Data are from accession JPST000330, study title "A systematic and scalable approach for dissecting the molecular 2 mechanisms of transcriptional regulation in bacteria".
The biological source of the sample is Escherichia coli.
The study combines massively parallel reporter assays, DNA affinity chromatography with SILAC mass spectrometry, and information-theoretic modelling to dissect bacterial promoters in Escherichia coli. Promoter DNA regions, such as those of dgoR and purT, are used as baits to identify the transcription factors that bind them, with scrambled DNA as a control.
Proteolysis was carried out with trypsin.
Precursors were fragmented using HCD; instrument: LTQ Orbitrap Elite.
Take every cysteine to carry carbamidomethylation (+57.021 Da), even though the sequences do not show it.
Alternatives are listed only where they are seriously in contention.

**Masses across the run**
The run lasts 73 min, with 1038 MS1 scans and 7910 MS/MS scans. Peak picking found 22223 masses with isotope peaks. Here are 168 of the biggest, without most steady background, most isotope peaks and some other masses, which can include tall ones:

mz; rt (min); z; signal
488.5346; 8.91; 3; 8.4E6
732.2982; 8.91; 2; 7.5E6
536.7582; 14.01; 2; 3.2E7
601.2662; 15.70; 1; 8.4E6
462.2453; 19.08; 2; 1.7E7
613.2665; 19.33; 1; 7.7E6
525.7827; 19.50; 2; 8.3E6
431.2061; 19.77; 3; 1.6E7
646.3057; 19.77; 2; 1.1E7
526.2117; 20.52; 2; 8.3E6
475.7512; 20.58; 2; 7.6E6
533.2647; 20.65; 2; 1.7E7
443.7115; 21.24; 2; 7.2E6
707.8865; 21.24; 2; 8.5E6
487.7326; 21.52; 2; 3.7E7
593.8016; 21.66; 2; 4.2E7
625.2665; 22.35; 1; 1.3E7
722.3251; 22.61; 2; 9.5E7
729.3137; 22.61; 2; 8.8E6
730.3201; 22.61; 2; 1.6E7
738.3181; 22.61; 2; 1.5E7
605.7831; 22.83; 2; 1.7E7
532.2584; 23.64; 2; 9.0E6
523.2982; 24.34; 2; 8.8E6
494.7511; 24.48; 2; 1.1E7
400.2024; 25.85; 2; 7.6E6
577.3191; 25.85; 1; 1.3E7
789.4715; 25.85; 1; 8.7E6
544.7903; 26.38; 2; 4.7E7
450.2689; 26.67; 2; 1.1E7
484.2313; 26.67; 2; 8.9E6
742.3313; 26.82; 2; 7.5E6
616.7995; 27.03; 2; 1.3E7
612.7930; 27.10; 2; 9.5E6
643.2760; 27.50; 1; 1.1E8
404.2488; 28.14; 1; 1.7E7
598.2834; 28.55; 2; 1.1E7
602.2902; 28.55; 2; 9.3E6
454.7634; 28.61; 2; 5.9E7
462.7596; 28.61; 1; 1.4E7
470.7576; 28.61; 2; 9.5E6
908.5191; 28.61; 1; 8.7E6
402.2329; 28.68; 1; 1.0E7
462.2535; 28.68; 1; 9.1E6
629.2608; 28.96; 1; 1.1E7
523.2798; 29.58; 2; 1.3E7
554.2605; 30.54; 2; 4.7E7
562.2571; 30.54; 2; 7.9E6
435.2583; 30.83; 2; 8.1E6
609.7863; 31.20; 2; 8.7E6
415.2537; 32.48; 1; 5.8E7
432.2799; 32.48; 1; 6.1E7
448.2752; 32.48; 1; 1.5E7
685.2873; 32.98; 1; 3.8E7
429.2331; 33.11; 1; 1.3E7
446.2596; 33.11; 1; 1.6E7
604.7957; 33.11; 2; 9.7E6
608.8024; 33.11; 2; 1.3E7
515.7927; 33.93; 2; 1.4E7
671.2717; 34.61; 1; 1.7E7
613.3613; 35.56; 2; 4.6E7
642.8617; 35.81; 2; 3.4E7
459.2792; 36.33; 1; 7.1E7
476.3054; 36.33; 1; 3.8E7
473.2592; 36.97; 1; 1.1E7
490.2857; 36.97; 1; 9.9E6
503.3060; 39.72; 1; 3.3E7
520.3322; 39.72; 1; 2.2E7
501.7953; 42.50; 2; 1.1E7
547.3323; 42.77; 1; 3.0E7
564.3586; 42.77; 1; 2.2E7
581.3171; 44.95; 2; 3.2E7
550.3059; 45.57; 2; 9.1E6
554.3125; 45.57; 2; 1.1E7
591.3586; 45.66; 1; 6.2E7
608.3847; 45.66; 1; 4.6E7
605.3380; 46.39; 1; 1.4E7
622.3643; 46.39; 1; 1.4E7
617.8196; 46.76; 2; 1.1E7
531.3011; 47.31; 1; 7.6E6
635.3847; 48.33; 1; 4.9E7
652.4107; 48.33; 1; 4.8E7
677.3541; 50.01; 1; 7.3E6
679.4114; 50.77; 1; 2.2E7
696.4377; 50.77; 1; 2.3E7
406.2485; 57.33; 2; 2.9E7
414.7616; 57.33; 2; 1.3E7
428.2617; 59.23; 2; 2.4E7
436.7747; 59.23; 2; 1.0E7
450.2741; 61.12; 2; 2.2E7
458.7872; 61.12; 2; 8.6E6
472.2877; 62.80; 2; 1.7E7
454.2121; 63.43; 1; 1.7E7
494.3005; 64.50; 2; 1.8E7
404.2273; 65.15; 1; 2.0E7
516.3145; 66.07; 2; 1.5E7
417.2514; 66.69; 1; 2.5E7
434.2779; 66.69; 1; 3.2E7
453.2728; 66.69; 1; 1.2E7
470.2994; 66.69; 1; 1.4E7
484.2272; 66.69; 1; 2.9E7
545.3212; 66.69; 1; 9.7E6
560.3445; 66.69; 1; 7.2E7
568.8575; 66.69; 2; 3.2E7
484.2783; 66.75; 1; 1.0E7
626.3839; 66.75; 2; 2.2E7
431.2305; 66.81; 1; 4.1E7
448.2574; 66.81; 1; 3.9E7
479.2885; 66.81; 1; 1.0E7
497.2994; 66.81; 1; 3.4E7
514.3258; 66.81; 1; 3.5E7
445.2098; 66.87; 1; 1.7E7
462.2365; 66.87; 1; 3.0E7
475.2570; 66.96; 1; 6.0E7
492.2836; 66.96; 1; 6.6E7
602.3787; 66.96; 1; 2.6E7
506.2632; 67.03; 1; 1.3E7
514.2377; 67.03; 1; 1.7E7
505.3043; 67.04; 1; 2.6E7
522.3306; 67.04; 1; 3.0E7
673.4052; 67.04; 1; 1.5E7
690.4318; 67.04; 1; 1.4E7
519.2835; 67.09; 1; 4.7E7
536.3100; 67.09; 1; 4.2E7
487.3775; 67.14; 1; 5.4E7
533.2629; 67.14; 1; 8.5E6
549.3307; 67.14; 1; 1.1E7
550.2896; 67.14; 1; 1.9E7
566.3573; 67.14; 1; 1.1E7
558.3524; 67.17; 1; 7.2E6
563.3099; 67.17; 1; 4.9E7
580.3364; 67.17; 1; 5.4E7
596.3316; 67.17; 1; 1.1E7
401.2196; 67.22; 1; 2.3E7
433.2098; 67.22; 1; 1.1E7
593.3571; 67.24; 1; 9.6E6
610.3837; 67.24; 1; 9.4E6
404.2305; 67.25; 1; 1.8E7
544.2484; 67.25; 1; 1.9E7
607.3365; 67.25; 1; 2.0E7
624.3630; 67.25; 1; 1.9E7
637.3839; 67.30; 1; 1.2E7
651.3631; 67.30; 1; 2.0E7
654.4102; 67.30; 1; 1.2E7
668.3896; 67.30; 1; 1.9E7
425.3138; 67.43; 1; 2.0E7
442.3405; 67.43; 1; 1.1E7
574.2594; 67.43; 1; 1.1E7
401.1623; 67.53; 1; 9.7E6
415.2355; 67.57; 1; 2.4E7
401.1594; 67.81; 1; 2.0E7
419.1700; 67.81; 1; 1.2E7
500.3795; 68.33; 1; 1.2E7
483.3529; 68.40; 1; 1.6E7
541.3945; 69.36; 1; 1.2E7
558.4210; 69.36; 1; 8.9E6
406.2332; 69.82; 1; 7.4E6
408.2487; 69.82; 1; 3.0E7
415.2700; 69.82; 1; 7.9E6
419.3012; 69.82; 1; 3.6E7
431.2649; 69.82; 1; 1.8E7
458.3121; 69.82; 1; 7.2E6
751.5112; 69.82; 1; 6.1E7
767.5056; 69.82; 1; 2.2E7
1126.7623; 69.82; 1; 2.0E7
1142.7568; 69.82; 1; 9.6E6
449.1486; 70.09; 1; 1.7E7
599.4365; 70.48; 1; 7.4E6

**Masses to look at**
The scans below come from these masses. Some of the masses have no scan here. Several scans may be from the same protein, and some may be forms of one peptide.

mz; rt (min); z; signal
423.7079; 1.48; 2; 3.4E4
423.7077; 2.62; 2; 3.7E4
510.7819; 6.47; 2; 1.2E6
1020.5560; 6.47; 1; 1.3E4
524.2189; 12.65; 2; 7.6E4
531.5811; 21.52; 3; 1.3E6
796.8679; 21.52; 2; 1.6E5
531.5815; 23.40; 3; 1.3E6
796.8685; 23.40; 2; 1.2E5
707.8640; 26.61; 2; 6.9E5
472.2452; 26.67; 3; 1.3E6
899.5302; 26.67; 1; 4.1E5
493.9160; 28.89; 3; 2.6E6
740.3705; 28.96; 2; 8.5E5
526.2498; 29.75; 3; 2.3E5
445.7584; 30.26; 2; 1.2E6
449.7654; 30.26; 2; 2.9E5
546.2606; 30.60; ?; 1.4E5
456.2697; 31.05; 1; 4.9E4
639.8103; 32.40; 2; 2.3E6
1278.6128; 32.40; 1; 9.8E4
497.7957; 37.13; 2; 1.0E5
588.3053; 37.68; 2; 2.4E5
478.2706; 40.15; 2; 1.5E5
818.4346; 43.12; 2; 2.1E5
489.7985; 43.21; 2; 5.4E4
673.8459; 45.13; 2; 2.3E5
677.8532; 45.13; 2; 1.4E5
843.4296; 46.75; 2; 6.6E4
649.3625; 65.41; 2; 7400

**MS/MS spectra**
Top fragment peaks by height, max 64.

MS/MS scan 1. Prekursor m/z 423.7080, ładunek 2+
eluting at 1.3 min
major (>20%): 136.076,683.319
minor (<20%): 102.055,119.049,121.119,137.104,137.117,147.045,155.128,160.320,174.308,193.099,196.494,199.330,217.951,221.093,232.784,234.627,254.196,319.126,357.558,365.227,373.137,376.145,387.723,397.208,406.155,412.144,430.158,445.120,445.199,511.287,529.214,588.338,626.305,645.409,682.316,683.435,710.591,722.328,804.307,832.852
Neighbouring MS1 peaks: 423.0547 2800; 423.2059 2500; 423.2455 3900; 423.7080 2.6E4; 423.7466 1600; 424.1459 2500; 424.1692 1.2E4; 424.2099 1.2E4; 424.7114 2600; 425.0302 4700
Annotation:
| m/z | ion |
|---|---|
| 155.13 | y1 |
| 254.20 | y2 |
| 511.29 | y4 |
| 626.31 | y5 |
| 683.32 | y6 |
| 221.09 | b2 |
| 137.12 | y1-H2O |
| 365.23 | y3-NH3 |
| 193.10 | a2 |
| 373.14 | DEQ internal |
| 430.16 | GDEQ internal |
| 102.06 | immonium E |
| 136.08 | immonium Y |
Proposed peptide: YGDEQVK(+8.01) (99%)
Source protein: 2,3-bisphosphoglycerate-dependent phosphoglycerate mutase (gpmA, P62709)

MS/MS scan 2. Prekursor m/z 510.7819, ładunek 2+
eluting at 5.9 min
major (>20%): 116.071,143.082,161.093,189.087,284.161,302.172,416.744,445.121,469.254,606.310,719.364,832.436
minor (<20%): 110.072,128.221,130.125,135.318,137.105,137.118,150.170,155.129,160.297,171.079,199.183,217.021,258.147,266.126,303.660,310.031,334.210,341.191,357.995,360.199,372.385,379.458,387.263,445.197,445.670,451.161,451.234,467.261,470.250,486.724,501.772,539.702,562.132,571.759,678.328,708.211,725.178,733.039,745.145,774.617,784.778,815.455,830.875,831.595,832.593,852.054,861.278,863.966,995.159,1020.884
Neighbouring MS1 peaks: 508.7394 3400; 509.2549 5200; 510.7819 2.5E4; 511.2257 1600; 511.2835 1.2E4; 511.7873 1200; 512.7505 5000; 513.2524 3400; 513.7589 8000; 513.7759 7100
Annotation:
| m/z | ion |
|---|---|
| 155.13 | y1 |
| 284.16 | y2 |
| 341.19 | y3 |
| 469.25 | y4 |
| 606.31 | y5 |
| 303.66 | y5++ |
| 360.20 | y6++ |
| 416.74 | y7++ |
| 467.26 | y8++ |
| 189.09 | b2 |
| 302.17 | b3 |
| 137.12 | y1-H2O |
| 451.23 | y4-H2O |
| 815.46 | y7-NH3 |
| 171.08 | b2-H2O |
| 161.09 | a2 |
| 501.77 | prec-H2O++ |
| 266.13 | HQ internal |
| 110.07 | immonium H |
| 470.25 | y4 isotope |
Proposed peptide: STLIHQGEK(+8.01) (99%)
Source protein: cAMP-activated global transcriptional regulator CRP (crp, P0ACK0)

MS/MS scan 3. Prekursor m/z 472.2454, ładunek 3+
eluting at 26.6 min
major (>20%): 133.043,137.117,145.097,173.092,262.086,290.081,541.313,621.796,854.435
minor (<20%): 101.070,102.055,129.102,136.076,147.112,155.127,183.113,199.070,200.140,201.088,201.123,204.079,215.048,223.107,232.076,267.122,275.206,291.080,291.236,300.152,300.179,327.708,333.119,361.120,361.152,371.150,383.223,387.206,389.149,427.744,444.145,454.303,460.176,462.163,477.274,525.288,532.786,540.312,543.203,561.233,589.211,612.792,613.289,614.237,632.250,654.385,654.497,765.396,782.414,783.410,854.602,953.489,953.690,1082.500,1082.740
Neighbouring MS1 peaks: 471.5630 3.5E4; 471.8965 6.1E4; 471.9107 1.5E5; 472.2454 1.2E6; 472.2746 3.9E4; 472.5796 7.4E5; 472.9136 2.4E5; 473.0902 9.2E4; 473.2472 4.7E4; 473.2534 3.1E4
Annotation:
| m/z | ion |
|---|---|
| 155.13 | y1 |
| 291.24 | y2 |
| 454.30 | y3 |
| 541.31 | y4 |
| 654.39 | y5 |
| 327.71 | y5++ |
| 427.74 | y7++ |
| 477.27 | y8++ |
| 173.09 | b2 |
| 333.12 | b3 |
| 462.16 | b4 |
| 561.23 | b5 |
| 632.25 | b6 |
| 137.12 | y1-H2O |
| 383.22 | y6-H2O++ |
| 532.79 | y9-H2O++ |
| 612.79 | y10-H2O++ |
| 613.29 | y10-NH3++ |
| 444.15 | b4-H2O |
| 543.20 | b5-H2O |
| 614.24 | b6-H2O |
| 621.80 | b11-H2O++ |
| 145.10 | a2 |
| 183.11 | IS-H2O internal |
| 201.09 | AE internal |
| 201.12 | IS internal |
| 204.08 | AC-CO internal |
| 232.08 | AC internal |
| 262.09 | CE-CO internal |
| 290.08 | CE internal |
| 300.15 | EVA internal |
| 300.18 | YK(+8.01) internal |
| 361.12 | ACE internal |
| 387.21 | SYK(+8.01) internal |
| 389.15 | CEV internal |
| 460.18 | ACEV internal |
| 102.06 | immonium E |
| 133.04 | immonium C(cam) |
| 136.08 | immonium Y |
| 291.08 | CE internal isotope |
Proposed peptide: TACEVAEISYK(+8.01)K(+8.01) (99%)
Source protein: cAMP-activated global transcriptional regulator CRP (crp, P0ACK0)

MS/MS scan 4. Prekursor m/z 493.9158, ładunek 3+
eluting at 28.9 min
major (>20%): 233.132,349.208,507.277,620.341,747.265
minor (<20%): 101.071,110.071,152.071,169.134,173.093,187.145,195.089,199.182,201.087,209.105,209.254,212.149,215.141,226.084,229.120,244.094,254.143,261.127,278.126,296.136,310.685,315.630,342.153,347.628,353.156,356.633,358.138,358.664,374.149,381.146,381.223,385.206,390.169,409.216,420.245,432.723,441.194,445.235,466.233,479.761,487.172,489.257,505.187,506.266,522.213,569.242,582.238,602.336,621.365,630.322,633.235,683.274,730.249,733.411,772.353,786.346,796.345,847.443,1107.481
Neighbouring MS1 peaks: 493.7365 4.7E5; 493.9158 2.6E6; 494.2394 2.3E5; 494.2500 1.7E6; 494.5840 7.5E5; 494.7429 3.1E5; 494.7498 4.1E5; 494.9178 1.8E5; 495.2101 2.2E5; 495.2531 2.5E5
Annotation:
| m/z | ion |
|---|---|
| 212.15 | y2 |
| 349.21 | y3 |
| 420.25 | y4 |
| 507.28 | y5 |
| 254.14 | y5++ |
| 310.69 | y6++ |
| 261.13 | b2 |
| 390.17 | b3 |
| 479.76 | y9-NH3++ |
| 441.19 | b4-CH4SO |
| 233.13 | a2 |
| 195.09 | HG internal |
| 209.11 | AH internal |
| 244.09 | DQ internal |
| 278.13 | SAH-H2O internal |
| 296.14 | SAH internal |
| 353.16 | SAHG internal |
| 358.14 | DQN internal |
| 409.22 | ISAH internal |
| 487.17 | EDQN internal |
| 101.07 | immonium Q |
| 110.07 | immonium H |
Proposed peptide: M(+15.99)LEDQNLISAHGK(+8.01) (99%)
Source protein: cAMP-activated global transcriptional regulator CRP (crp, P0ACK0)

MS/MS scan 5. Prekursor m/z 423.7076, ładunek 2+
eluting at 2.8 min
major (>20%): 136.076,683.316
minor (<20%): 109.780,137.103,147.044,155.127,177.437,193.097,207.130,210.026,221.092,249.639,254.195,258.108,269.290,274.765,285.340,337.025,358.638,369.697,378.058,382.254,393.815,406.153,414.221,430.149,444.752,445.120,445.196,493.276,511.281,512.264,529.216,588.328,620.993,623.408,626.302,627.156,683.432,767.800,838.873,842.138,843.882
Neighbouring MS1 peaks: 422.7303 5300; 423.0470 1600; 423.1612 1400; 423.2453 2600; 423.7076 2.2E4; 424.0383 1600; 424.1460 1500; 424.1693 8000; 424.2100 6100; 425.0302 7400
Same precursor as scan 1, but 2 min later. The peaks in common include scan 1's b2, y1 and y2.
Annotation:
| m/z | ion |
|---|---|
| 155.13 | y1 |
| 254.20 | y2 |
| 382.25 | y3 |
| 221.09 | b2 |
| 193.10 | a2 |
| 258.11 | EQ internal |
| 136.08 | immonium Y |
Proposed peptide: YGDEQVK(+8.01) (90%)
Source protein: 2,3-bisphosphoglycerate-dependent phosphoglycerate mutase (gpmA, P62709)

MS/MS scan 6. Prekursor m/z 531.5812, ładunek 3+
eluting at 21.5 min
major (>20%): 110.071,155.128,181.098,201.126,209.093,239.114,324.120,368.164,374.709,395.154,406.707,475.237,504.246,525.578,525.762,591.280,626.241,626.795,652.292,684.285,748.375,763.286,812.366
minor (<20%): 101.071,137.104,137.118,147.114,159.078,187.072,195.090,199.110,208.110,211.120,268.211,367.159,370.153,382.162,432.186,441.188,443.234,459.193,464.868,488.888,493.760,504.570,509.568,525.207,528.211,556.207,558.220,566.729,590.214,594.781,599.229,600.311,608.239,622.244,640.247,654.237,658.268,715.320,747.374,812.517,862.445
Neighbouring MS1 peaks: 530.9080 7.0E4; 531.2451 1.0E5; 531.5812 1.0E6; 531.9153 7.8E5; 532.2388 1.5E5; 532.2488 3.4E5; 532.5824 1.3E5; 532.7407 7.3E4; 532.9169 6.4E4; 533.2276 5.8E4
Annotation:
| m/z | ion |
|---|---|
| 155.13 | y1 |
| 268.21 | y2 |
| 600.31 | y5 |
| 406.71 | y7++ |
| 475.24 | y8++ |
| 525.76 | y9++ |
| 591.28 | y10++ |
| 626.80 | y11++ |
| 488.89 | y13+++ |
| 599.23 | b11++ |
| 137.12 | y1-H2O |
| 374.71 | y7-CH4SO++ |
| 443.23 | y8-CH4SO++ |
| 493.76 | y9-CH4SO++ |
| 208.11 | b2-H2O |
| 209.09 | b2-NH3 |
| 324.12 | b3-NH3 |
| 395.15 | b4-NH3 |
| 525.21 | b5-H2O |
| 626.24 | b6-H2O |
| 382.16 | b7-H2O++ |
| 590.21 | b11-H2O++ |
| 101.07 | a1 |
| 525.58 | prec-H2O+++ |
| 159.08 | DA-CO internal |
| 187.07 | DA internal |
| 211.12 | TH-CO internal |
| 239.11 | TH internal |
| 370.15 | MTH internal |
| 441.19 | AMTH internal |
| 110.07 | immonium H |
Proposed peptide: QPDAMTHPDGM(+15.99)QIK(+8.01) (99%)
Source protein: cAMP-activated global transcriptional regulator CRP (crp, P0ACK0)

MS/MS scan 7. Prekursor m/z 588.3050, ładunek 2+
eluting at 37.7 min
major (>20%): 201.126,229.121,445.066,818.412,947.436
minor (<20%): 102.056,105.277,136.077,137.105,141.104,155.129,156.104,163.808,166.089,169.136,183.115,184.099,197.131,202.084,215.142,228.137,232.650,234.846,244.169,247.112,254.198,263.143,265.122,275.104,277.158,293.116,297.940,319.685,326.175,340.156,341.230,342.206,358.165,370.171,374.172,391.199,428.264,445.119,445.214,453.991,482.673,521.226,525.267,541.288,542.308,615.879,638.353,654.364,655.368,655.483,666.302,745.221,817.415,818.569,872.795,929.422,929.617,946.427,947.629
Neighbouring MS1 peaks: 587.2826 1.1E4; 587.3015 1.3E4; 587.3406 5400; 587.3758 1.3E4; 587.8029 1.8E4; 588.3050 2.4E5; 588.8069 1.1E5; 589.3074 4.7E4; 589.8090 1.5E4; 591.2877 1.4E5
Annotation:
| m/z | ion |
|---|---|
| 155.13 | y1 |
| 254.20 | y2 |
| 341.23 | y3 |
| 428.26 | y4 |
| 542.31 | y5 |
| 229.12 | b2 |
| 358.17 | b3 |
| 521.23 | b4 |
| 263.14 | y5-NH3++ |
| 319.69 | y6-NH3++ |
| 340.16 | b3-H2O |
| 201.13 | a2 |
| 202.08 | NS internal |
| 228.14 | LN internal |
| 265.12 | EY-CO internal |
| 275.10 | EY-H2O internal |
| 277.16 | YL internal |
| 293.12 | EY internal |
| 391.20 | YLN internal |
| 102.06 | immonium E |
| 136.08 | immonium Y |
Proposed peptide: DLEYLNSSVK(+8.01) (99%)
Source protein: Argininosuccinate synthase (argG, Q8X9M0)

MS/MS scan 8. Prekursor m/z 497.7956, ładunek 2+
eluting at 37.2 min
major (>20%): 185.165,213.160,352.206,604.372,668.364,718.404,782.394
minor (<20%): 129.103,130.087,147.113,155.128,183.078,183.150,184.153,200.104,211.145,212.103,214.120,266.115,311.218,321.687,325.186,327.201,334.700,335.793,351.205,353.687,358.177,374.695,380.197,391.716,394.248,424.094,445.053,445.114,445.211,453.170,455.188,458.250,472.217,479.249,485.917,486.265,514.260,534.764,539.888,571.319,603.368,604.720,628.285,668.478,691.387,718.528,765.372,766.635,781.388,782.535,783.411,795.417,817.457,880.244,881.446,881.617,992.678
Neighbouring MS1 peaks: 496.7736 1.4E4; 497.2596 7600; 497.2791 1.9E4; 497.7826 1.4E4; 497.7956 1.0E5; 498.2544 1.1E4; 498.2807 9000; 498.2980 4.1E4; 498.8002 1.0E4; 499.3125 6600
Annotation:
| m/z | ion |
|---|---|
| 155.13 | y1 |
| 311.22 | y3 |
| 458.25 | y4 |
| 571.32 | y5 |
| 668.36 | y6 |
| 334.70 | y6++ |
| 391.72 | y7++ |
| 213.16 | b2 |
| 327.20 | b3 |
| 394.25 | y4-CH4SO |
| 185.17 | a2 |
| 325.19 | NPI internal |
| 358.18 | PIM(+15.99) internal |
| 472.22 | NPIM(+15.99) internal |
| 514.26 | PIM(+15.99)GV internal |
Proposed peptide: IVNPIM(+15.99)GVK(+8.01) (99%)
Source protein: Argininosuccinate synthase (argG, Q8X9M0)

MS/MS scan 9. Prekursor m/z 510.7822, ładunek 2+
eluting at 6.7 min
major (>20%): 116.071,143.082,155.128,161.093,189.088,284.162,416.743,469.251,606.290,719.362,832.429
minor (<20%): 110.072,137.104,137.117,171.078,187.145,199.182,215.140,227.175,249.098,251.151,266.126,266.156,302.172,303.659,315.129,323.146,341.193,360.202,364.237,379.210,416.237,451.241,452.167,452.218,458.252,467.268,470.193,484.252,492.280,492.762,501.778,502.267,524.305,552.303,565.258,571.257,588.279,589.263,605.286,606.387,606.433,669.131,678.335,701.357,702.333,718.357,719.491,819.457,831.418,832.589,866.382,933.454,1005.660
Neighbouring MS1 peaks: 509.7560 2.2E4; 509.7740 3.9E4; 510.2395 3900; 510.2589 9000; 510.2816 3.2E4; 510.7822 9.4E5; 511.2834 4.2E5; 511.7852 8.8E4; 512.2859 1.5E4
The same precursor as scan 2. Shared peaks include that scan's b3, y1, y3, y4, y5++, y6++, y7++ and y8++.
Annotation:
| m/z | ion |
|---|---|
| 155.13 | y1 |
| 341.19 | y3 |
| 469.25 | y4 |
| 303.66 | y5++ |
| 360.20 | y6++ |
| 416.74 | y7++ |
| 467.27 | y8++ |
| 189.09 | b2 |
| 302.17 | b3 |
| 137.12 | y1-H2O |
| 266.16 | y2-H2O |
| 451.24 | y4-H2O |
| 171.08 | b2-H2O |
| 161.09 | a2 |
| 501.78 | prec-H2O++ |
| 502.27 | prec-NH3++ |
| 187.15 | TL-CO internal |
| 199.18 | LI-CO internal |
| 215.14 | TL internal |
| 227.18 | LI internal |
| 251.15 | IH internal |
| 266.13 | HQ internal |
| 315.13 | QGE internal |
| 323.15 | HQG internal |
| 364.24 | LIH internal |
| 379.21 | IHQ internal |
| 110.07 | immonium H |
Proposed peptide: STLIHQGEK(+8.01) (99%)
Source protein: cAMP-activated global transcriptional regulator CRP (crp, P0ACK0)

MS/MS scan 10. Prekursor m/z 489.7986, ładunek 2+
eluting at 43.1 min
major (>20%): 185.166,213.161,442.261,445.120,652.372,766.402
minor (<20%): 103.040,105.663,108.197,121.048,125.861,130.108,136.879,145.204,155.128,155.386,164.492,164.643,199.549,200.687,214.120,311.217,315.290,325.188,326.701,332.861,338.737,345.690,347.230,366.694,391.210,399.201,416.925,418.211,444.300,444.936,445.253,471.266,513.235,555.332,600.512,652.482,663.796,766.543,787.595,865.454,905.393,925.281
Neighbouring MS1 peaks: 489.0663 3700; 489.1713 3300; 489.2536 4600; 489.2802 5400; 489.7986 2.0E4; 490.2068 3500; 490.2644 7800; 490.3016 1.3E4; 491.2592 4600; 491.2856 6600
Compared with scan 8, this peptide measures about 15.99 Da lighter. The peaks in common include scan 8's b2, y1 and y3. Moved by the same mass, divided by the ion's charge: that scan's y4 to 442.26, y5 to 555.33, y6 to 652.37, y6++ to 326.70.
Annotation:
| m/z | ion |
|---|---|
| 155.13 | y1 |
| 311.22 | y3 |
| 442.26 | y4 |
| 555.33 | y5 |
| 652.37 | y6 |
| 326.70 | y6++ |
| 213.16 | b2 |
| 185.17 | a2 |
| 214.12 | VN internal |
| 325.19 | NPI internal |
| 399.20 | PIMG internal |
Proposed peptide: IVNPIMGVK(+8.01) (99%)
Source protein: Argininosuccinate synthase (argG, Q8X9M0)

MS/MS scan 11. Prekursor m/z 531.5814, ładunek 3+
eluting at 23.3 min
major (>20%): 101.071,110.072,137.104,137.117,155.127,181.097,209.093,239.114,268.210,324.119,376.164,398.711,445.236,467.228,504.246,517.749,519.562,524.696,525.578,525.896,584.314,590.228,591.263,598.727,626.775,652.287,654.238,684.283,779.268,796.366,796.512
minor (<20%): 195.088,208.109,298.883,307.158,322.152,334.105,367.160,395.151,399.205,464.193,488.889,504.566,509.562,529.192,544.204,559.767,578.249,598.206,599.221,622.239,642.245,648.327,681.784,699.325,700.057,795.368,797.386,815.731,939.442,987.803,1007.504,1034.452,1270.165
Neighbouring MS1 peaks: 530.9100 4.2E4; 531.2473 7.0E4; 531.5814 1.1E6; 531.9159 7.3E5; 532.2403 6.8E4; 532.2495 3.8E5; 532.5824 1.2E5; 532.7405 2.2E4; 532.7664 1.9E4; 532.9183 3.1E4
The same precursor as scan 6, but 2 min later. A modification may sit on another residue here, which would move the fragments between the two sites. Shared peaks include scan 6's b11++, y1, y2 and y13+++.
Annotation:
| m/z | ion |
|---|---|
| 155.13 | y1 |
| 268.21 | y2 |
| 584.31 | y5 |
| 699.33 | y6 |
| 467.23 | y8++ |
| 517.75 | y9++ |
| 591.26 | y10++ |
| 626.78 | y11++ |
| 684.28 | y12++ |
| 488.89 | y13+++ |
| 599.22 | b11++ |
| 652.29 | y12-CH4SO++ |
| 395.15 | b4-NH3 |
| 642.25 | b6-H2O |
| 524.70 | b10-H2O++ |
| 590.23 | b11-H2O++ |
| 654.24 | b12-H2O++ |
| 101.07 | a1 |
| 525.90 | prec-NH3+++ |
| 529.19 | PDGMQ internal |
| 110.07 | immonium H |
Proposed peptide: QPDAM(+15.99)THPDGMQIK(+8.01) (99%)
Source protein: cAMP-activated global transcriptional regulator CRP (crp, P0ACK0)

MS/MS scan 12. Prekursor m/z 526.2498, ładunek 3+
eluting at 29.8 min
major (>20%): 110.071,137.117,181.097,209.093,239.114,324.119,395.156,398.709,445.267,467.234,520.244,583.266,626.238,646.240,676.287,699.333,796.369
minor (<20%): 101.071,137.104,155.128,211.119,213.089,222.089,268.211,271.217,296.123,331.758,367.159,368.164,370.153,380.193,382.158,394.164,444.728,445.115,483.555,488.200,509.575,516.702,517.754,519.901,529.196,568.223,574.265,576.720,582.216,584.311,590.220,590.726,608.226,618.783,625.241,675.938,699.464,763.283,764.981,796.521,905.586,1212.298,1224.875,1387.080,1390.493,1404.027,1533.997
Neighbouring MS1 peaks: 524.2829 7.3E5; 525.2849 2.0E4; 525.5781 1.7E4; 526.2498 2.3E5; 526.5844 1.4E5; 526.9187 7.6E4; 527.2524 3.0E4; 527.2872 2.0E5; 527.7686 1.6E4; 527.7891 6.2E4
Compared with scan 6, the neutral mass is about 15.99 Da lighter. Recurring here: that scan's y1 and y2. Moved by the same mass, divided by the ion's charge: scan 6's y5 to 584.31, y7++ to 398.71, y8++ to 467.23, y9++ to 517.75, y11++ to 618.78.
Annotation:
| m/z | ion |
|---|---|
| 155.13 | y1 |
| 268.21 | y2 |
| 584.31 | y5 |
| 699.33 | y6 |
| 796.37 | y7 |
| 398.71 | y7++ |
| 467.23 | y8++ |
| 517.75 | y9++ |
| 583.27 | y10++ |
| 618.78 | y11++ |
| 676.29 | y12++ |
| 483.56 | y13+++ |
| 137.12 | y1-H2O |
| 574.27 | y10-H2O++ |
| 209.09 | b2-NH3 |
| 324.12 | b3-NH3 |
| 394.16 | b4-H2O |
| 395.16 | b4-NH3 |
| 626.24 | b6-H2O |
| 763.28 | b7-H2O |
| 382.16 | b7-H2O++ |
| 488.20 | b9-H2O++ |
| 516.70 | b10-H2O++ |
| 582.22 | b11-H2O++ |
| 646.24 | b12-H2O++ |
| 101.07 | a1 |
| 520.24 | prec-H2O+++ |
| 211.12 | TH-CO internal |
| 239.11 | TH internal |
| 370.15 | MTH internal |
| 529.20 | PDGMQ internal |
| 110.07 | immonium H |
Proposed peptide: QPDAMTHPDGMQIK(+8.01) (99%)
Source protein: cAMP-activated global transcriptional regulator CRP (crp, P0ACK0)

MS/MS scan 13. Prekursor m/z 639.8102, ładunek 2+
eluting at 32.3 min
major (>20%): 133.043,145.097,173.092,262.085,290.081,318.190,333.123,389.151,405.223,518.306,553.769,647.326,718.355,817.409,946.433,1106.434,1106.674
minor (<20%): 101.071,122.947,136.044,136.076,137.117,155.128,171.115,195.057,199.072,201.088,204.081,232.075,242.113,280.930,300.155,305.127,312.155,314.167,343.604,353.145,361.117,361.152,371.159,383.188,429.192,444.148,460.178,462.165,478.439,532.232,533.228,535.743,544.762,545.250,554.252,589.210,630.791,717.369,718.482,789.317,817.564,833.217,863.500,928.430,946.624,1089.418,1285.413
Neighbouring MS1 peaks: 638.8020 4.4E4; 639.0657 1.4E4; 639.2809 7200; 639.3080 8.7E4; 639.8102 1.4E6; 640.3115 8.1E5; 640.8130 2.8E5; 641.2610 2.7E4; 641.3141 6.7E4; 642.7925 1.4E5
Relative to scan 3, the neutral mass is about 136.11 Da lighter. Recurring here: that scan's b2, b3, b4 and y1. Moved by the same mass: that scan's y3 to 318.19 (y2 here).
Annotation:
| m/z | ion |
|---|---|
| 155.13 | y1 |
| 318.19 | y2 |
| 405.22 | y3 |
| 518.31 | y4 |
| 553.77 | y9++ |
| 173.09 | b2 |
| 333.12 | b3 |
| 462.17 | b4 |
| 137.12 | y1-H2O |
| 544.76 | y9-H2O++ |
| 545.25 | y9-NH3++ |
| 145.10 | a2 |
| 305.13 | a3 |
| 300.16 | EVA internal |
| 314.17 | AEI internal |
| 361.12 | ACE internal |
| 389.15 | CEV internal |
| 429.19 | EVAE internal |
| 133.04 | immonium C(cam) |
| 136.08 | immonium Y |
Proposed peptide: TACEVAEISYK(+8.01) (99%)
Source protein: cAMP-activated global transcriptional regulator CRP (crp, P0ACK0)

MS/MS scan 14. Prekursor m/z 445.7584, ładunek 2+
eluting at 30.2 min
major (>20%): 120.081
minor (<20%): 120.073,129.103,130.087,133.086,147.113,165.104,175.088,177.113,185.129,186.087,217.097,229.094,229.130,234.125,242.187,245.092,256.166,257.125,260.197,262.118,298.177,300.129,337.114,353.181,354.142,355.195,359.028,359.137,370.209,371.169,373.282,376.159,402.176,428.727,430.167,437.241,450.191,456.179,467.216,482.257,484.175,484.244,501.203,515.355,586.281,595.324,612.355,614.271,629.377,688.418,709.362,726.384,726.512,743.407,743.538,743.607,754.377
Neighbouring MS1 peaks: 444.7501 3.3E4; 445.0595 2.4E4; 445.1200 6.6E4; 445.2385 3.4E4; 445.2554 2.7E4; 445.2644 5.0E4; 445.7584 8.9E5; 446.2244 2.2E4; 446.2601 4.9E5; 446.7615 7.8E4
Annotation:
| m/z | ion |
|---|---|
| 147.11 | y1 |
| 260.20 | y2 |
| 373.28 | y3 |
| 515.36 | y5 |
| 262.12 | b2 |
| 376.16 | b3 |
| 129.10 | y1-H2O |
| 130.09 | y1-NH3 |
| 242.19 | y2-H2O |
| 245.09 | b2-NH3 |
| 359.14 | b3-NH3 |
| 430.17 | b4-NH3 |
| 501.20 | b5-NH3 |
| 726.38 | b7-H2O |
| 234.13 | a2 |
| 437.24 | prec-NH3++ |
| 185.13 | AI internal |
| 186.09 | NA internal |
| 229.09 | NN internal |
| 256.17 | AAI internal |
| 257.13 | NAA internal |
| 300.13 | NNA internal |
| 370.21 | NAAI internal |
| 371.17 | NNAA internal |
| 120.08 | immonium F |
Proposed peptide: FNNAAIIK (99%)
Source protein: Protease 7 (ompT, P09169)

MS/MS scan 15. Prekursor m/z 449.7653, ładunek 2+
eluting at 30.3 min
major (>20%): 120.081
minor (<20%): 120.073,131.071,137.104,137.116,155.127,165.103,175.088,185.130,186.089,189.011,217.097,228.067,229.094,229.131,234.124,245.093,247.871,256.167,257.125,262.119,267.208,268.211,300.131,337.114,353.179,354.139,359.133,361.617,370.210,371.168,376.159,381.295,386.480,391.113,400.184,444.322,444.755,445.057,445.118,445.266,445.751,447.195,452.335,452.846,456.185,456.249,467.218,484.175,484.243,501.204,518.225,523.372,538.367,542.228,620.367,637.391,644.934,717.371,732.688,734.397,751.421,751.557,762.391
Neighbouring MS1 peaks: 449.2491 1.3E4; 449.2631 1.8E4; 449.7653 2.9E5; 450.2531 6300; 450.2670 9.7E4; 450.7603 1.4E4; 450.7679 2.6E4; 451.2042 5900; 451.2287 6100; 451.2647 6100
Compared with scan 14, this peptide measures about 8.01 Da heavier. The peaks in common include that scan's b2 and b3. Shifted by that mass: that scan's y1 to 155.13, y2 to 268.21, y3 to 381.30, y5 to 523.37.
Annotation:
| m/z | ion |
|---|---|
| 155.13 | y1 |
| 268.21 | y2 |
| 381.30 | y3 |
| 452.34 | y4 |
| 523.37 | y5 |
| 262.12 | b2 |
| 376.16 | b3 |
| 447.20 | b4 |
| 518.23 | b5 |
| 137.12 | y1-H2O |
| 620.37 | y6-NH3 |
| 245.09 | b2-NH3 |
| 359.13 | b3-NH3 |
| 501.20 | b5-NH3 |
| 234.12 | a2 |
| 185.13 | AI internal |
| 186.09 | NA internal |
| 229.09 | NN internal |
| 256.17 | AAI internal |
| 257.13 | NAA internal |
| 300.13 | NNA internal |
| 370.21 | NAAI internal |
| 371.17 | NNAA internal |
| 120.08 | immonium F |
Proposed peptide: FNNAAIIK(+8.01) (99%)
Source protein: Protease 7 (ompT, P09169)

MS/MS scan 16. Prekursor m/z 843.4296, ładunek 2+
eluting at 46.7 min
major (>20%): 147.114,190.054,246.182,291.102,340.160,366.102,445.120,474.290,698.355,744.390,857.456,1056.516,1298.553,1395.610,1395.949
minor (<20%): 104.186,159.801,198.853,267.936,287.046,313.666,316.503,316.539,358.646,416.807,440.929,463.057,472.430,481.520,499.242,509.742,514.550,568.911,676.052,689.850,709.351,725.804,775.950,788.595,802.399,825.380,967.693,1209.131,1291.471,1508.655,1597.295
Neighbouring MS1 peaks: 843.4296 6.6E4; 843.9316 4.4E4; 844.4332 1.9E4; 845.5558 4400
Annotation:
| m/z | ion |
|---|---|
| 147.11 | y1 |
| 246.18 | y2 |
| 474.29 | y4 |
| 190.05 | b1 |
| 291.10 | b2 |
Proposed peptide: (+42.01)-M(+15.99)TPGGQAQIGNVDLVK (90%)
Source protein: N-acetylglucosamine repressor (nagC, P0AF22)

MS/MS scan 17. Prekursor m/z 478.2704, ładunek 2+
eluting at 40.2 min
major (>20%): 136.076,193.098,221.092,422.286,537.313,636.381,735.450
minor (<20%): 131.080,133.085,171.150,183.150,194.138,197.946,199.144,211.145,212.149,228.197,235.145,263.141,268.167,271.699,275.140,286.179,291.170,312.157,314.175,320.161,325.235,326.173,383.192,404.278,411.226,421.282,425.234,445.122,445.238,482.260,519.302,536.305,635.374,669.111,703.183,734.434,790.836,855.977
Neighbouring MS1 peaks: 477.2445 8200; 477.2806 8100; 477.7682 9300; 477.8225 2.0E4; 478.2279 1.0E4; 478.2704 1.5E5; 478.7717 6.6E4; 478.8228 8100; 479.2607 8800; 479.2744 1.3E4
Annotation:
| m/z | ion |
|---|---|
| 212.15 | y2 |
| 325.24 | y3 |
| 422.29 | y4 |
| 537.31 | y5 |
| 636.38 | y6 |
| 735.45 | y7 |
| 221.09 | b2 |
| 320.16 | b3 |
| 194.14 | y2-H2O |
| 404.28 | y4-H2O |
| 519.30 | y5-H2O |
| 193.10 | a2 |
| 171.15 | VV-CO internal |
| 183.15 | PL-CO internal |
| 199.14 | VV internal |
| 211.15 | PL internal |
| 235.15 | YV-CO internal |
| 263.14 | YV internal |
| 268.17 | PLG internal |
| 312.16 | VDP internal |
| 314.18 | VVD internal |
| 326.17 | DPL internal |
| 383.19 | DPLG internal |
| 411.23 | VVDP internal |
| 425.23 | VDPL internal |
| 136.08 | immonium Y |
Proposed peptide: GYVVDPLGK(+8.01) (99%)
Source protein: Dipeptide-binding protein (dppA, P23847)

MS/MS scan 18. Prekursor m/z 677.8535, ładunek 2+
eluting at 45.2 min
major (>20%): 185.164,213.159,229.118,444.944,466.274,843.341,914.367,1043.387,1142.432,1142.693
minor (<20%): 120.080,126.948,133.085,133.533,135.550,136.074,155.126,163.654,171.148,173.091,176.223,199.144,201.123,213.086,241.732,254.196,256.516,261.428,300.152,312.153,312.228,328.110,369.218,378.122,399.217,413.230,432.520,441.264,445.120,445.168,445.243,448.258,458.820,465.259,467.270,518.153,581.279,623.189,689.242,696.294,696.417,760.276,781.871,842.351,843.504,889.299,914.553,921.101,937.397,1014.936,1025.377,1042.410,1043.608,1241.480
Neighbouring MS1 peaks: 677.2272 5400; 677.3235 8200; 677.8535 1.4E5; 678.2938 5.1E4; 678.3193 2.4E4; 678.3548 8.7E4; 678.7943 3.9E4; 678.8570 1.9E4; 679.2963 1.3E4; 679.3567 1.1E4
Annotation:
| m/z | ion |
|---|---|
| 155.13 | y1 |
| 254.20 | y2 |
| 369.22 | y3 |
| 466.27 | y4 |
| 213.16 | b2 |
| 312.23 | b3 |
| 441.26 | b4 |
| 448.26 | y4-H2O |
| 185.16 | a2 |
| 171.15 | VV-CO internal |
| 199.14 | VV internal |
| 201.12 | VE-CO internal |
| 213.09 | DP internal |
| 229.12 | VE internal |
| 300.15 | VEA internal |
| 312.15 | PDV internal |
| 328.11 | DDP internal |
| 399.22 | VVEA internal |
| 120.08 | immonium F |
| 467.27 | y4 isotope |
Proposed peptide: IVVEAFDDPDVK(+8.01) (99%)
Source protein: Protein CreA (creA, P0AE93)

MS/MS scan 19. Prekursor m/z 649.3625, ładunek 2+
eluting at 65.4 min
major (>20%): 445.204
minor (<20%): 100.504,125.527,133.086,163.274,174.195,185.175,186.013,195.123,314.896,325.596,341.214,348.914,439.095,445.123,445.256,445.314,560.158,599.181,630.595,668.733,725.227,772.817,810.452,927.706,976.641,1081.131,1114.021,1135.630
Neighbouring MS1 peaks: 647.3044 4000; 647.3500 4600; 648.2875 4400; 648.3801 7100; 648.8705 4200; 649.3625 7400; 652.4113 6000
Annotation: -
Proposed peptide: unidentified

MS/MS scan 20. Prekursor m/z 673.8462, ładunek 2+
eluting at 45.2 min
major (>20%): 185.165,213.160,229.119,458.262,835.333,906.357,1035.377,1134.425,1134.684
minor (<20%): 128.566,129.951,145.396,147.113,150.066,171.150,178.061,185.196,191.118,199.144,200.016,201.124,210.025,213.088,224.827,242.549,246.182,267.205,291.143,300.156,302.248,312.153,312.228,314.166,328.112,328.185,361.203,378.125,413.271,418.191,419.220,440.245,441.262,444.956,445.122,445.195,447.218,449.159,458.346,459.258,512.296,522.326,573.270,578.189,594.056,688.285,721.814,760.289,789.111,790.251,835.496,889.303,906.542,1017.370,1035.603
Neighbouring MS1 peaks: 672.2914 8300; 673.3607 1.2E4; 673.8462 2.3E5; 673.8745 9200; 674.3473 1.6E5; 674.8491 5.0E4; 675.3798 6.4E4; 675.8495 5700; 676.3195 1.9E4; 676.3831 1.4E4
Relative to scan 18, the neutral mass is about 8.01 Da lighter. The peaks in common include that scan's b2, b3 and b4. Shifted by that mass: that scan's y1 to 147.11, y2 to 246.18, y3 to 361.20, y4 to 458.26.
Annotation:
| m/z | ion |
|---|---|
| 147.11 | y1 |
| 246.18 | y2 |
| 361.20 | y3 |
| 458.26 | y4 |
| 573.27 | y5 |
| 688.29 | y6 |
| 418.19 | y7++ |
| 213.16 | b2 |
| 312.23 | b3 |
| 441.26 | b4 |
| 512.30 | b5 |
| 440.25 | y4-H2O |
| 445.20 | y8-NH3++ |
| 185.17 | a2 |
| 413.27 | a4 |
| 171.15 | VV-CO internal |
| 199.14 | VV internal |
| 201.12 | VE-CO internal |
| 213.09 | DP internal |
| 229.12 | VE internal |
| 300.16 | VEA internal |
| 312.15 | PDV internal |
| 328.11 | DDP internal |
| 328.19 | VVE internal |
| 378.13 | FDD internal |
| 447.22 | VEAF internal |
| 449.16 | AFDD internal |
| 459.26 | y4 isotope |
Proposed peptide: IVVEAFDDPDVK (99%)
Source protein: Protein CreA (creA, P0AE93)

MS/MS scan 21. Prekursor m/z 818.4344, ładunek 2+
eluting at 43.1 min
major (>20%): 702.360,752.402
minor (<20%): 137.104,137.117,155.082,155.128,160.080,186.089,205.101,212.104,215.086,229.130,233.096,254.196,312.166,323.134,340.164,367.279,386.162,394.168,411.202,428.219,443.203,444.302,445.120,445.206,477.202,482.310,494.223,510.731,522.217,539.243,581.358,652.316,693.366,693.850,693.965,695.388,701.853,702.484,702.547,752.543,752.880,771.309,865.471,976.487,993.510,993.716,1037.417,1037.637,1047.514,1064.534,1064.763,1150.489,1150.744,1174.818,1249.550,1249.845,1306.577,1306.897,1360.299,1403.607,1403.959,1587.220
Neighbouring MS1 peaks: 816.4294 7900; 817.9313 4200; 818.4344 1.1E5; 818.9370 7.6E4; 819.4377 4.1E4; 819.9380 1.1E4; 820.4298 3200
Annotation:
| m/z | ion |
|---|---|
| 155.13 | y1 |
| 254.20 | y2 |
| 367.28 | y3 |
| 482.31 | y4 |
| 233.10 | b2 |
| 137.12 | y1-H2O |
| 215.09 | b2-H2O |
| 205.10 | a2 |
Proposed peptide: MTPGGQAQIGNVDLVK(+8.01) (90%)
Source protein: N-acetylglucosamine repressor (nagC, P0AF22)

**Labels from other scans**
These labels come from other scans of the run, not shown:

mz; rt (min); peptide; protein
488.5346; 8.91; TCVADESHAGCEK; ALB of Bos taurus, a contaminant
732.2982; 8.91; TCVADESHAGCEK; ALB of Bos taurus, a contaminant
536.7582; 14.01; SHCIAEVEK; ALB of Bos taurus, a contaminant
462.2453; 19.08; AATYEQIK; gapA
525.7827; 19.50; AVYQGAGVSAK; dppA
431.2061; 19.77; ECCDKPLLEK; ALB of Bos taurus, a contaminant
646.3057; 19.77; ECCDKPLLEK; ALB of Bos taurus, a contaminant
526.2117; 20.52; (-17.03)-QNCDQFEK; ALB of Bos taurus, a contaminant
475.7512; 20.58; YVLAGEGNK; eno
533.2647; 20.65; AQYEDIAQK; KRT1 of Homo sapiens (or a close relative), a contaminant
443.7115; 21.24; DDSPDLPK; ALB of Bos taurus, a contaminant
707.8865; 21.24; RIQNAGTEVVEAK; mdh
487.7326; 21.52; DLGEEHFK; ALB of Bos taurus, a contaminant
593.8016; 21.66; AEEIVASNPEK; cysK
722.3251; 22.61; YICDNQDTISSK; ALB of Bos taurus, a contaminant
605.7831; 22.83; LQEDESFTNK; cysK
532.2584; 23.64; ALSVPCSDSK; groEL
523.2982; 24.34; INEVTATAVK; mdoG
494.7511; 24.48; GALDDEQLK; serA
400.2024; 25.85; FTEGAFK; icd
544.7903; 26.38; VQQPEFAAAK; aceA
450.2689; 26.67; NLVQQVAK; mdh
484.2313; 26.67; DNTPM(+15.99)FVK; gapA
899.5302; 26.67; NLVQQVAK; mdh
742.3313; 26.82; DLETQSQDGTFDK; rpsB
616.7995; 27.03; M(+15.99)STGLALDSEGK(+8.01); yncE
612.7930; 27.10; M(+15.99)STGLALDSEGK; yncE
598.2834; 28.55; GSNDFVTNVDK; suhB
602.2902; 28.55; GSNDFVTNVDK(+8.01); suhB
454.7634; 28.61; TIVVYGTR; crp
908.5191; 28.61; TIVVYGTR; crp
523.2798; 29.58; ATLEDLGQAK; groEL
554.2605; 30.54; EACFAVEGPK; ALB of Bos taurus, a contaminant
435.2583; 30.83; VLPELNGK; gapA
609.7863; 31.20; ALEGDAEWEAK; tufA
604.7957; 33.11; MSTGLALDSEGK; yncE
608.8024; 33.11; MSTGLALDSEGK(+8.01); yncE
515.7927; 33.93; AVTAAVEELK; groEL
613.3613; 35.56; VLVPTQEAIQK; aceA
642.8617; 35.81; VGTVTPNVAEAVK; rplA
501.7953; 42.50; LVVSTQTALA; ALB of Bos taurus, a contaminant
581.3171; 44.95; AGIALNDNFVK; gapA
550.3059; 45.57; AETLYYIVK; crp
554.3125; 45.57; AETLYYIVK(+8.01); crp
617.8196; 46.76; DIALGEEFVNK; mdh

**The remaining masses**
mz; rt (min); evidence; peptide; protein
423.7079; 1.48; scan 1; YGDEQVK(+8.01); gpmA
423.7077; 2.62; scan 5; YGDEQVK(+8.01); gpmA
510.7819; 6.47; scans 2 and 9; STLIHQGEK(+8.01); crp
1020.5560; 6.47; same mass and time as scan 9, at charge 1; STLIHQGEK(+8.01); crp
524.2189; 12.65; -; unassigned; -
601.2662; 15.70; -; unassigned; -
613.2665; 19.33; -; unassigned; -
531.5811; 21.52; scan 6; QPDAMTHPDGM(+15.99)QIK(+8.01); crp
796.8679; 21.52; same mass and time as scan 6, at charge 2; QPDAMTHPDGM(+15.99)QIK(+8.01); crp
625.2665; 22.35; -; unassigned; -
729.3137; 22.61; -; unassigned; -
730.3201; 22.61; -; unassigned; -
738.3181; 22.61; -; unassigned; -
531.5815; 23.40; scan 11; QPDAM(+15.99)THPDGMQIK(+8.01); crp
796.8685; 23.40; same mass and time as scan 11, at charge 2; QPDAM(+15.99)THPDGMQIK(+8.01); crp
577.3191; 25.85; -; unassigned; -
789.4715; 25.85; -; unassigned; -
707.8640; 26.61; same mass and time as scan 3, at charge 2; TACEVAEISYK(+8.01)K(+8.01); crp
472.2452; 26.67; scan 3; TACEVAEISYK(+8.01)K(+8.01); crp
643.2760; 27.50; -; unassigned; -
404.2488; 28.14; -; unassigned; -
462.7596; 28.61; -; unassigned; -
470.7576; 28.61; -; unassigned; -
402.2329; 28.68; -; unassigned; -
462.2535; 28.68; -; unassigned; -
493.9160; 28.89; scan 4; M(+15.99)LEDQNLISAHGK(+8.01); crp
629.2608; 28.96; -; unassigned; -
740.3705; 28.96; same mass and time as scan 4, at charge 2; M(+15.99)LEDQNLISAHGK(+8.01); crp
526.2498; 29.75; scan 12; QPDAMTHPDGMQIK(+8.01); crp
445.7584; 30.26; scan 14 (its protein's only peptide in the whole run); FNNAAIIK; ompT (rests on one peptide)
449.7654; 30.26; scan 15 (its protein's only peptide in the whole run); FNNAAIIK(+8.01); ompT (rests on one peptide)
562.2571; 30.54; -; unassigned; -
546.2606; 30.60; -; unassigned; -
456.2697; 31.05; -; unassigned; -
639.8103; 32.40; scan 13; TACEVAEISYK(+8.01); crp
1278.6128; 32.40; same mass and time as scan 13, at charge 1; TACEVAEISYK(+8.01); crp
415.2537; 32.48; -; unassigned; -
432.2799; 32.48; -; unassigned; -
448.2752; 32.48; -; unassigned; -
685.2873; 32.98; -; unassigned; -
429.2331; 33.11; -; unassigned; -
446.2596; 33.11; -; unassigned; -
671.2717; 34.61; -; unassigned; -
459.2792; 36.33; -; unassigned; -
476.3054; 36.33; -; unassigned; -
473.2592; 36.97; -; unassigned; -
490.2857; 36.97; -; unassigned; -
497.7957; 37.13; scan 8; IVNPIM(+15.99)GVK(+8.01); argG
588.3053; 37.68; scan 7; DLEYLNSSVK(+8.01); argG
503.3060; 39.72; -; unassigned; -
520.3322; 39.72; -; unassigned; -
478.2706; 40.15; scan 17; GYVVDPLGK(+8.01); dppA
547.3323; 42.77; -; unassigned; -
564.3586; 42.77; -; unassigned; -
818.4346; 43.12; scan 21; MTPGGQAQIGNVDLVK(+8.01); nagC
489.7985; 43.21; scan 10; IVNPIMGVK(+8.01); argG
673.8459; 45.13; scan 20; IVVEAFDDPDVK; creA
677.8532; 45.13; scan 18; IVVEAFDDPDVK(+8.01); creA
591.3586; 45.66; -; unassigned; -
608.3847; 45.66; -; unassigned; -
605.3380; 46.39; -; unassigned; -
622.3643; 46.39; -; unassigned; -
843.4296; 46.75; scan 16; (+42.01)-M(+15.99)TPGGQAQIGNVDLVK; nagC
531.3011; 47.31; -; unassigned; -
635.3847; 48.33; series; probably an ethoxylated polymer, one of a series with steps of C2H4O; -
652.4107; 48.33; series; probably an ethoxylated polymer, one of a series with steps of C2H4O; -
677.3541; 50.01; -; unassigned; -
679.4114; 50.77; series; probably an ethoxylated polymer, one of a series with steps of C2H4O; -
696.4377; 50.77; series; probably an ethoxylated polymer, one of a series with steps of C2H4O; -
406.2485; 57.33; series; probably an ethoxylated polymer, one of a series with steps of C2H4O; -
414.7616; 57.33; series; probably an ethoxylated polymer, one of a series with steps of C2H4O; -
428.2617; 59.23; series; probably an ethoxylated polymer, one of a series with steps of C2H4O; -
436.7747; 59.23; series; probably an ethoxylated polymer, one of a series with steps of C2H4O; -
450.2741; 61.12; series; probably an ethoxylated polymer, one of a series with steps of C2H4O; -
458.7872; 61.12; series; probably an ethoxylated polymer, one of a series with steps of C2H4O; -
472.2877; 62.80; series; probably an ethoxylated polymer, one of a series with steps of C2H4O; -
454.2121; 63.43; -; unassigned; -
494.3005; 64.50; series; probably an ethoxylated polymer, one of a series with steps of C2H4O; -
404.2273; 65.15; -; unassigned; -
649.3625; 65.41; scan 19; unassigned; -
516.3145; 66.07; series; probably an ethoxylated polymer, one of a series with steps of C2H4O; -
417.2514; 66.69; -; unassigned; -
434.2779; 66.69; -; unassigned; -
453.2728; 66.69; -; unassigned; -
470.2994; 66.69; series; probably an ethoxylated polymer, one of a series with steps of C2H4O; -
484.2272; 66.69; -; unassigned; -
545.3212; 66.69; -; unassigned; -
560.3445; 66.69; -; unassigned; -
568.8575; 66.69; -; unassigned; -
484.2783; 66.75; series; probably an ethoxylated polymer, one of a series with steps of C2H4O; -
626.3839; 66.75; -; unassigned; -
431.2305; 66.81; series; probably an ethoxylated polymer, one of a series with steps of C2H4O; -
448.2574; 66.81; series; probably an ethoxylated polymer, one of a series with steps of C2H4O; -
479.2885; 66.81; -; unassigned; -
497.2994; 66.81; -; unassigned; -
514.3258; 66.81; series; probably an ethoxylated polymer, one of a series with steps of C2H4O; -
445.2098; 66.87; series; probably an ethoxylated polymer, one of a series with steps of C2H4O; -
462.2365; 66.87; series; probably an ethoxylated polymer, one of a series with steps of C2H4O; -
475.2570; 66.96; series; probably an ethoxylated polymer, one of a series with steps of C2H4O; -
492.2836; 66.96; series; probably an ethoxylated polymer, one of a series with steps of C2H4O; -
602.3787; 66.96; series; probably an ethoxylated polymer, one of a series with steps of C2H4O; -
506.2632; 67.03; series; probably an ethoxylated polymer, one of a series with steps of C2H4O; -
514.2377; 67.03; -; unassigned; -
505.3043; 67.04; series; probably an ethoxylated polymer, one of a series with steps of C2H4O; -
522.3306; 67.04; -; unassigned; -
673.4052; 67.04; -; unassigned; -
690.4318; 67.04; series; probably an ethoxylated polymer, one of a series with steps of C2H4O; -
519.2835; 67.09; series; probably an ethoxylated polymer, one of a series with steps of C2H4O; -
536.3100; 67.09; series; probably an ethoxylated polymer, one of a series with steps of C2H4O; -
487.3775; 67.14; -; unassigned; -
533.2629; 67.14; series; probably an ethoxylated polymer, one of a series with steps of C2H4O; -
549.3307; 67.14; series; probably an ethoxylated polymer, one of a series with steps of C2H4O; -
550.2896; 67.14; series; probably an ethoxylated polymer, one of a series with steps of C2H4O; -
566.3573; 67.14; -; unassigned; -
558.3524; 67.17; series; probably an ethoxylated polymer, one of a series with steps of C2H4O; -
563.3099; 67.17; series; probably an ethoxylated polymer, one of a series with steps of C2H4O; -
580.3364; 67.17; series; probably an ethoxylated polymer, one of a series with steps of C2H4O; -
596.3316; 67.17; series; probably an ethoxylated polymer, one of a series with steps of C2H4O; -
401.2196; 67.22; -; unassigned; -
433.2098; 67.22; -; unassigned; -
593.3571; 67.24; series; probably an ethoxylated polymer, one of a series with steps of C2H4O; -
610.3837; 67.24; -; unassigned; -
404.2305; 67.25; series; probably an ethoxylated polymer, one of a series with steps of C2H4O; -
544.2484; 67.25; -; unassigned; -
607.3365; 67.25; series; probably an ethoxylated polymer, one of a series with steps of C2H4O; -
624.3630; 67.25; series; probably an ethoxylated polymer, one of a series with steps of C2H4O; -
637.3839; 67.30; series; probably an ethoxylated polymer, one of a series with steps of C2H4O; -
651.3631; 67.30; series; probably an ethoxylated polymer, one of a series with steps of C2H4O; -
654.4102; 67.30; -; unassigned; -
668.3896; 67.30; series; probably an ethoxylated polymer, one of a series with steps of C2H4O; -
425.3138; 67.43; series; probably an ethoxylated polymer, one of a series with steps of C2H4O; -
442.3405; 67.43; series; probably an ethoxylated polymer, one of a series with steps of C2H4O; -
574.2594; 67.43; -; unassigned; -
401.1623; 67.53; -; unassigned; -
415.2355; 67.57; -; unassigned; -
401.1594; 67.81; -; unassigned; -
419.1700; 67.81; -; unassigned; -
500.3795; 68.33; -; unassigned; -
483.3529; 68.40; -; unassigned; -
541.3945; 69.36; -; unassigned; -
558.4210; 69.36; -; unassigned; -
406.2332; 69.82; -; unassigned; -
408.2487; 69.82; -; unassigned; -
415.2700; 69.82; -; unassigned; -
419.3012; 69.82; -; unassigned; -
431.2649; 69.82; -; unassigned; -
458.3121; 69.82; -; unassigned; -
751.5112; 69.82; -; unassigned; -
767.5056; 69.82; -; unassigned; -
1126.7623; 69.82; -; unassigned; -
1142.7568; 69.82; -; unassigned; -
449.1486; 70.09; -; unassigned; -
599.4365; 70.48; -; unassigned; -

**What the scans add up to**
- Scans 2, 3, 4, 6, 9, 11, 12 and 13: 5 peptides of cAMP-activated global transcriptional regulator CRP (crp, P0ACK0). These scans cover residues 28-36, 91-102, 154-167 and 190-202 of its 210 residues.
- Scans 7, 8 and 10: 2 peptides of Argininosuccinate synthase (argG, Q8X9M0). These scans cover residues 206-224 of its 447 residues.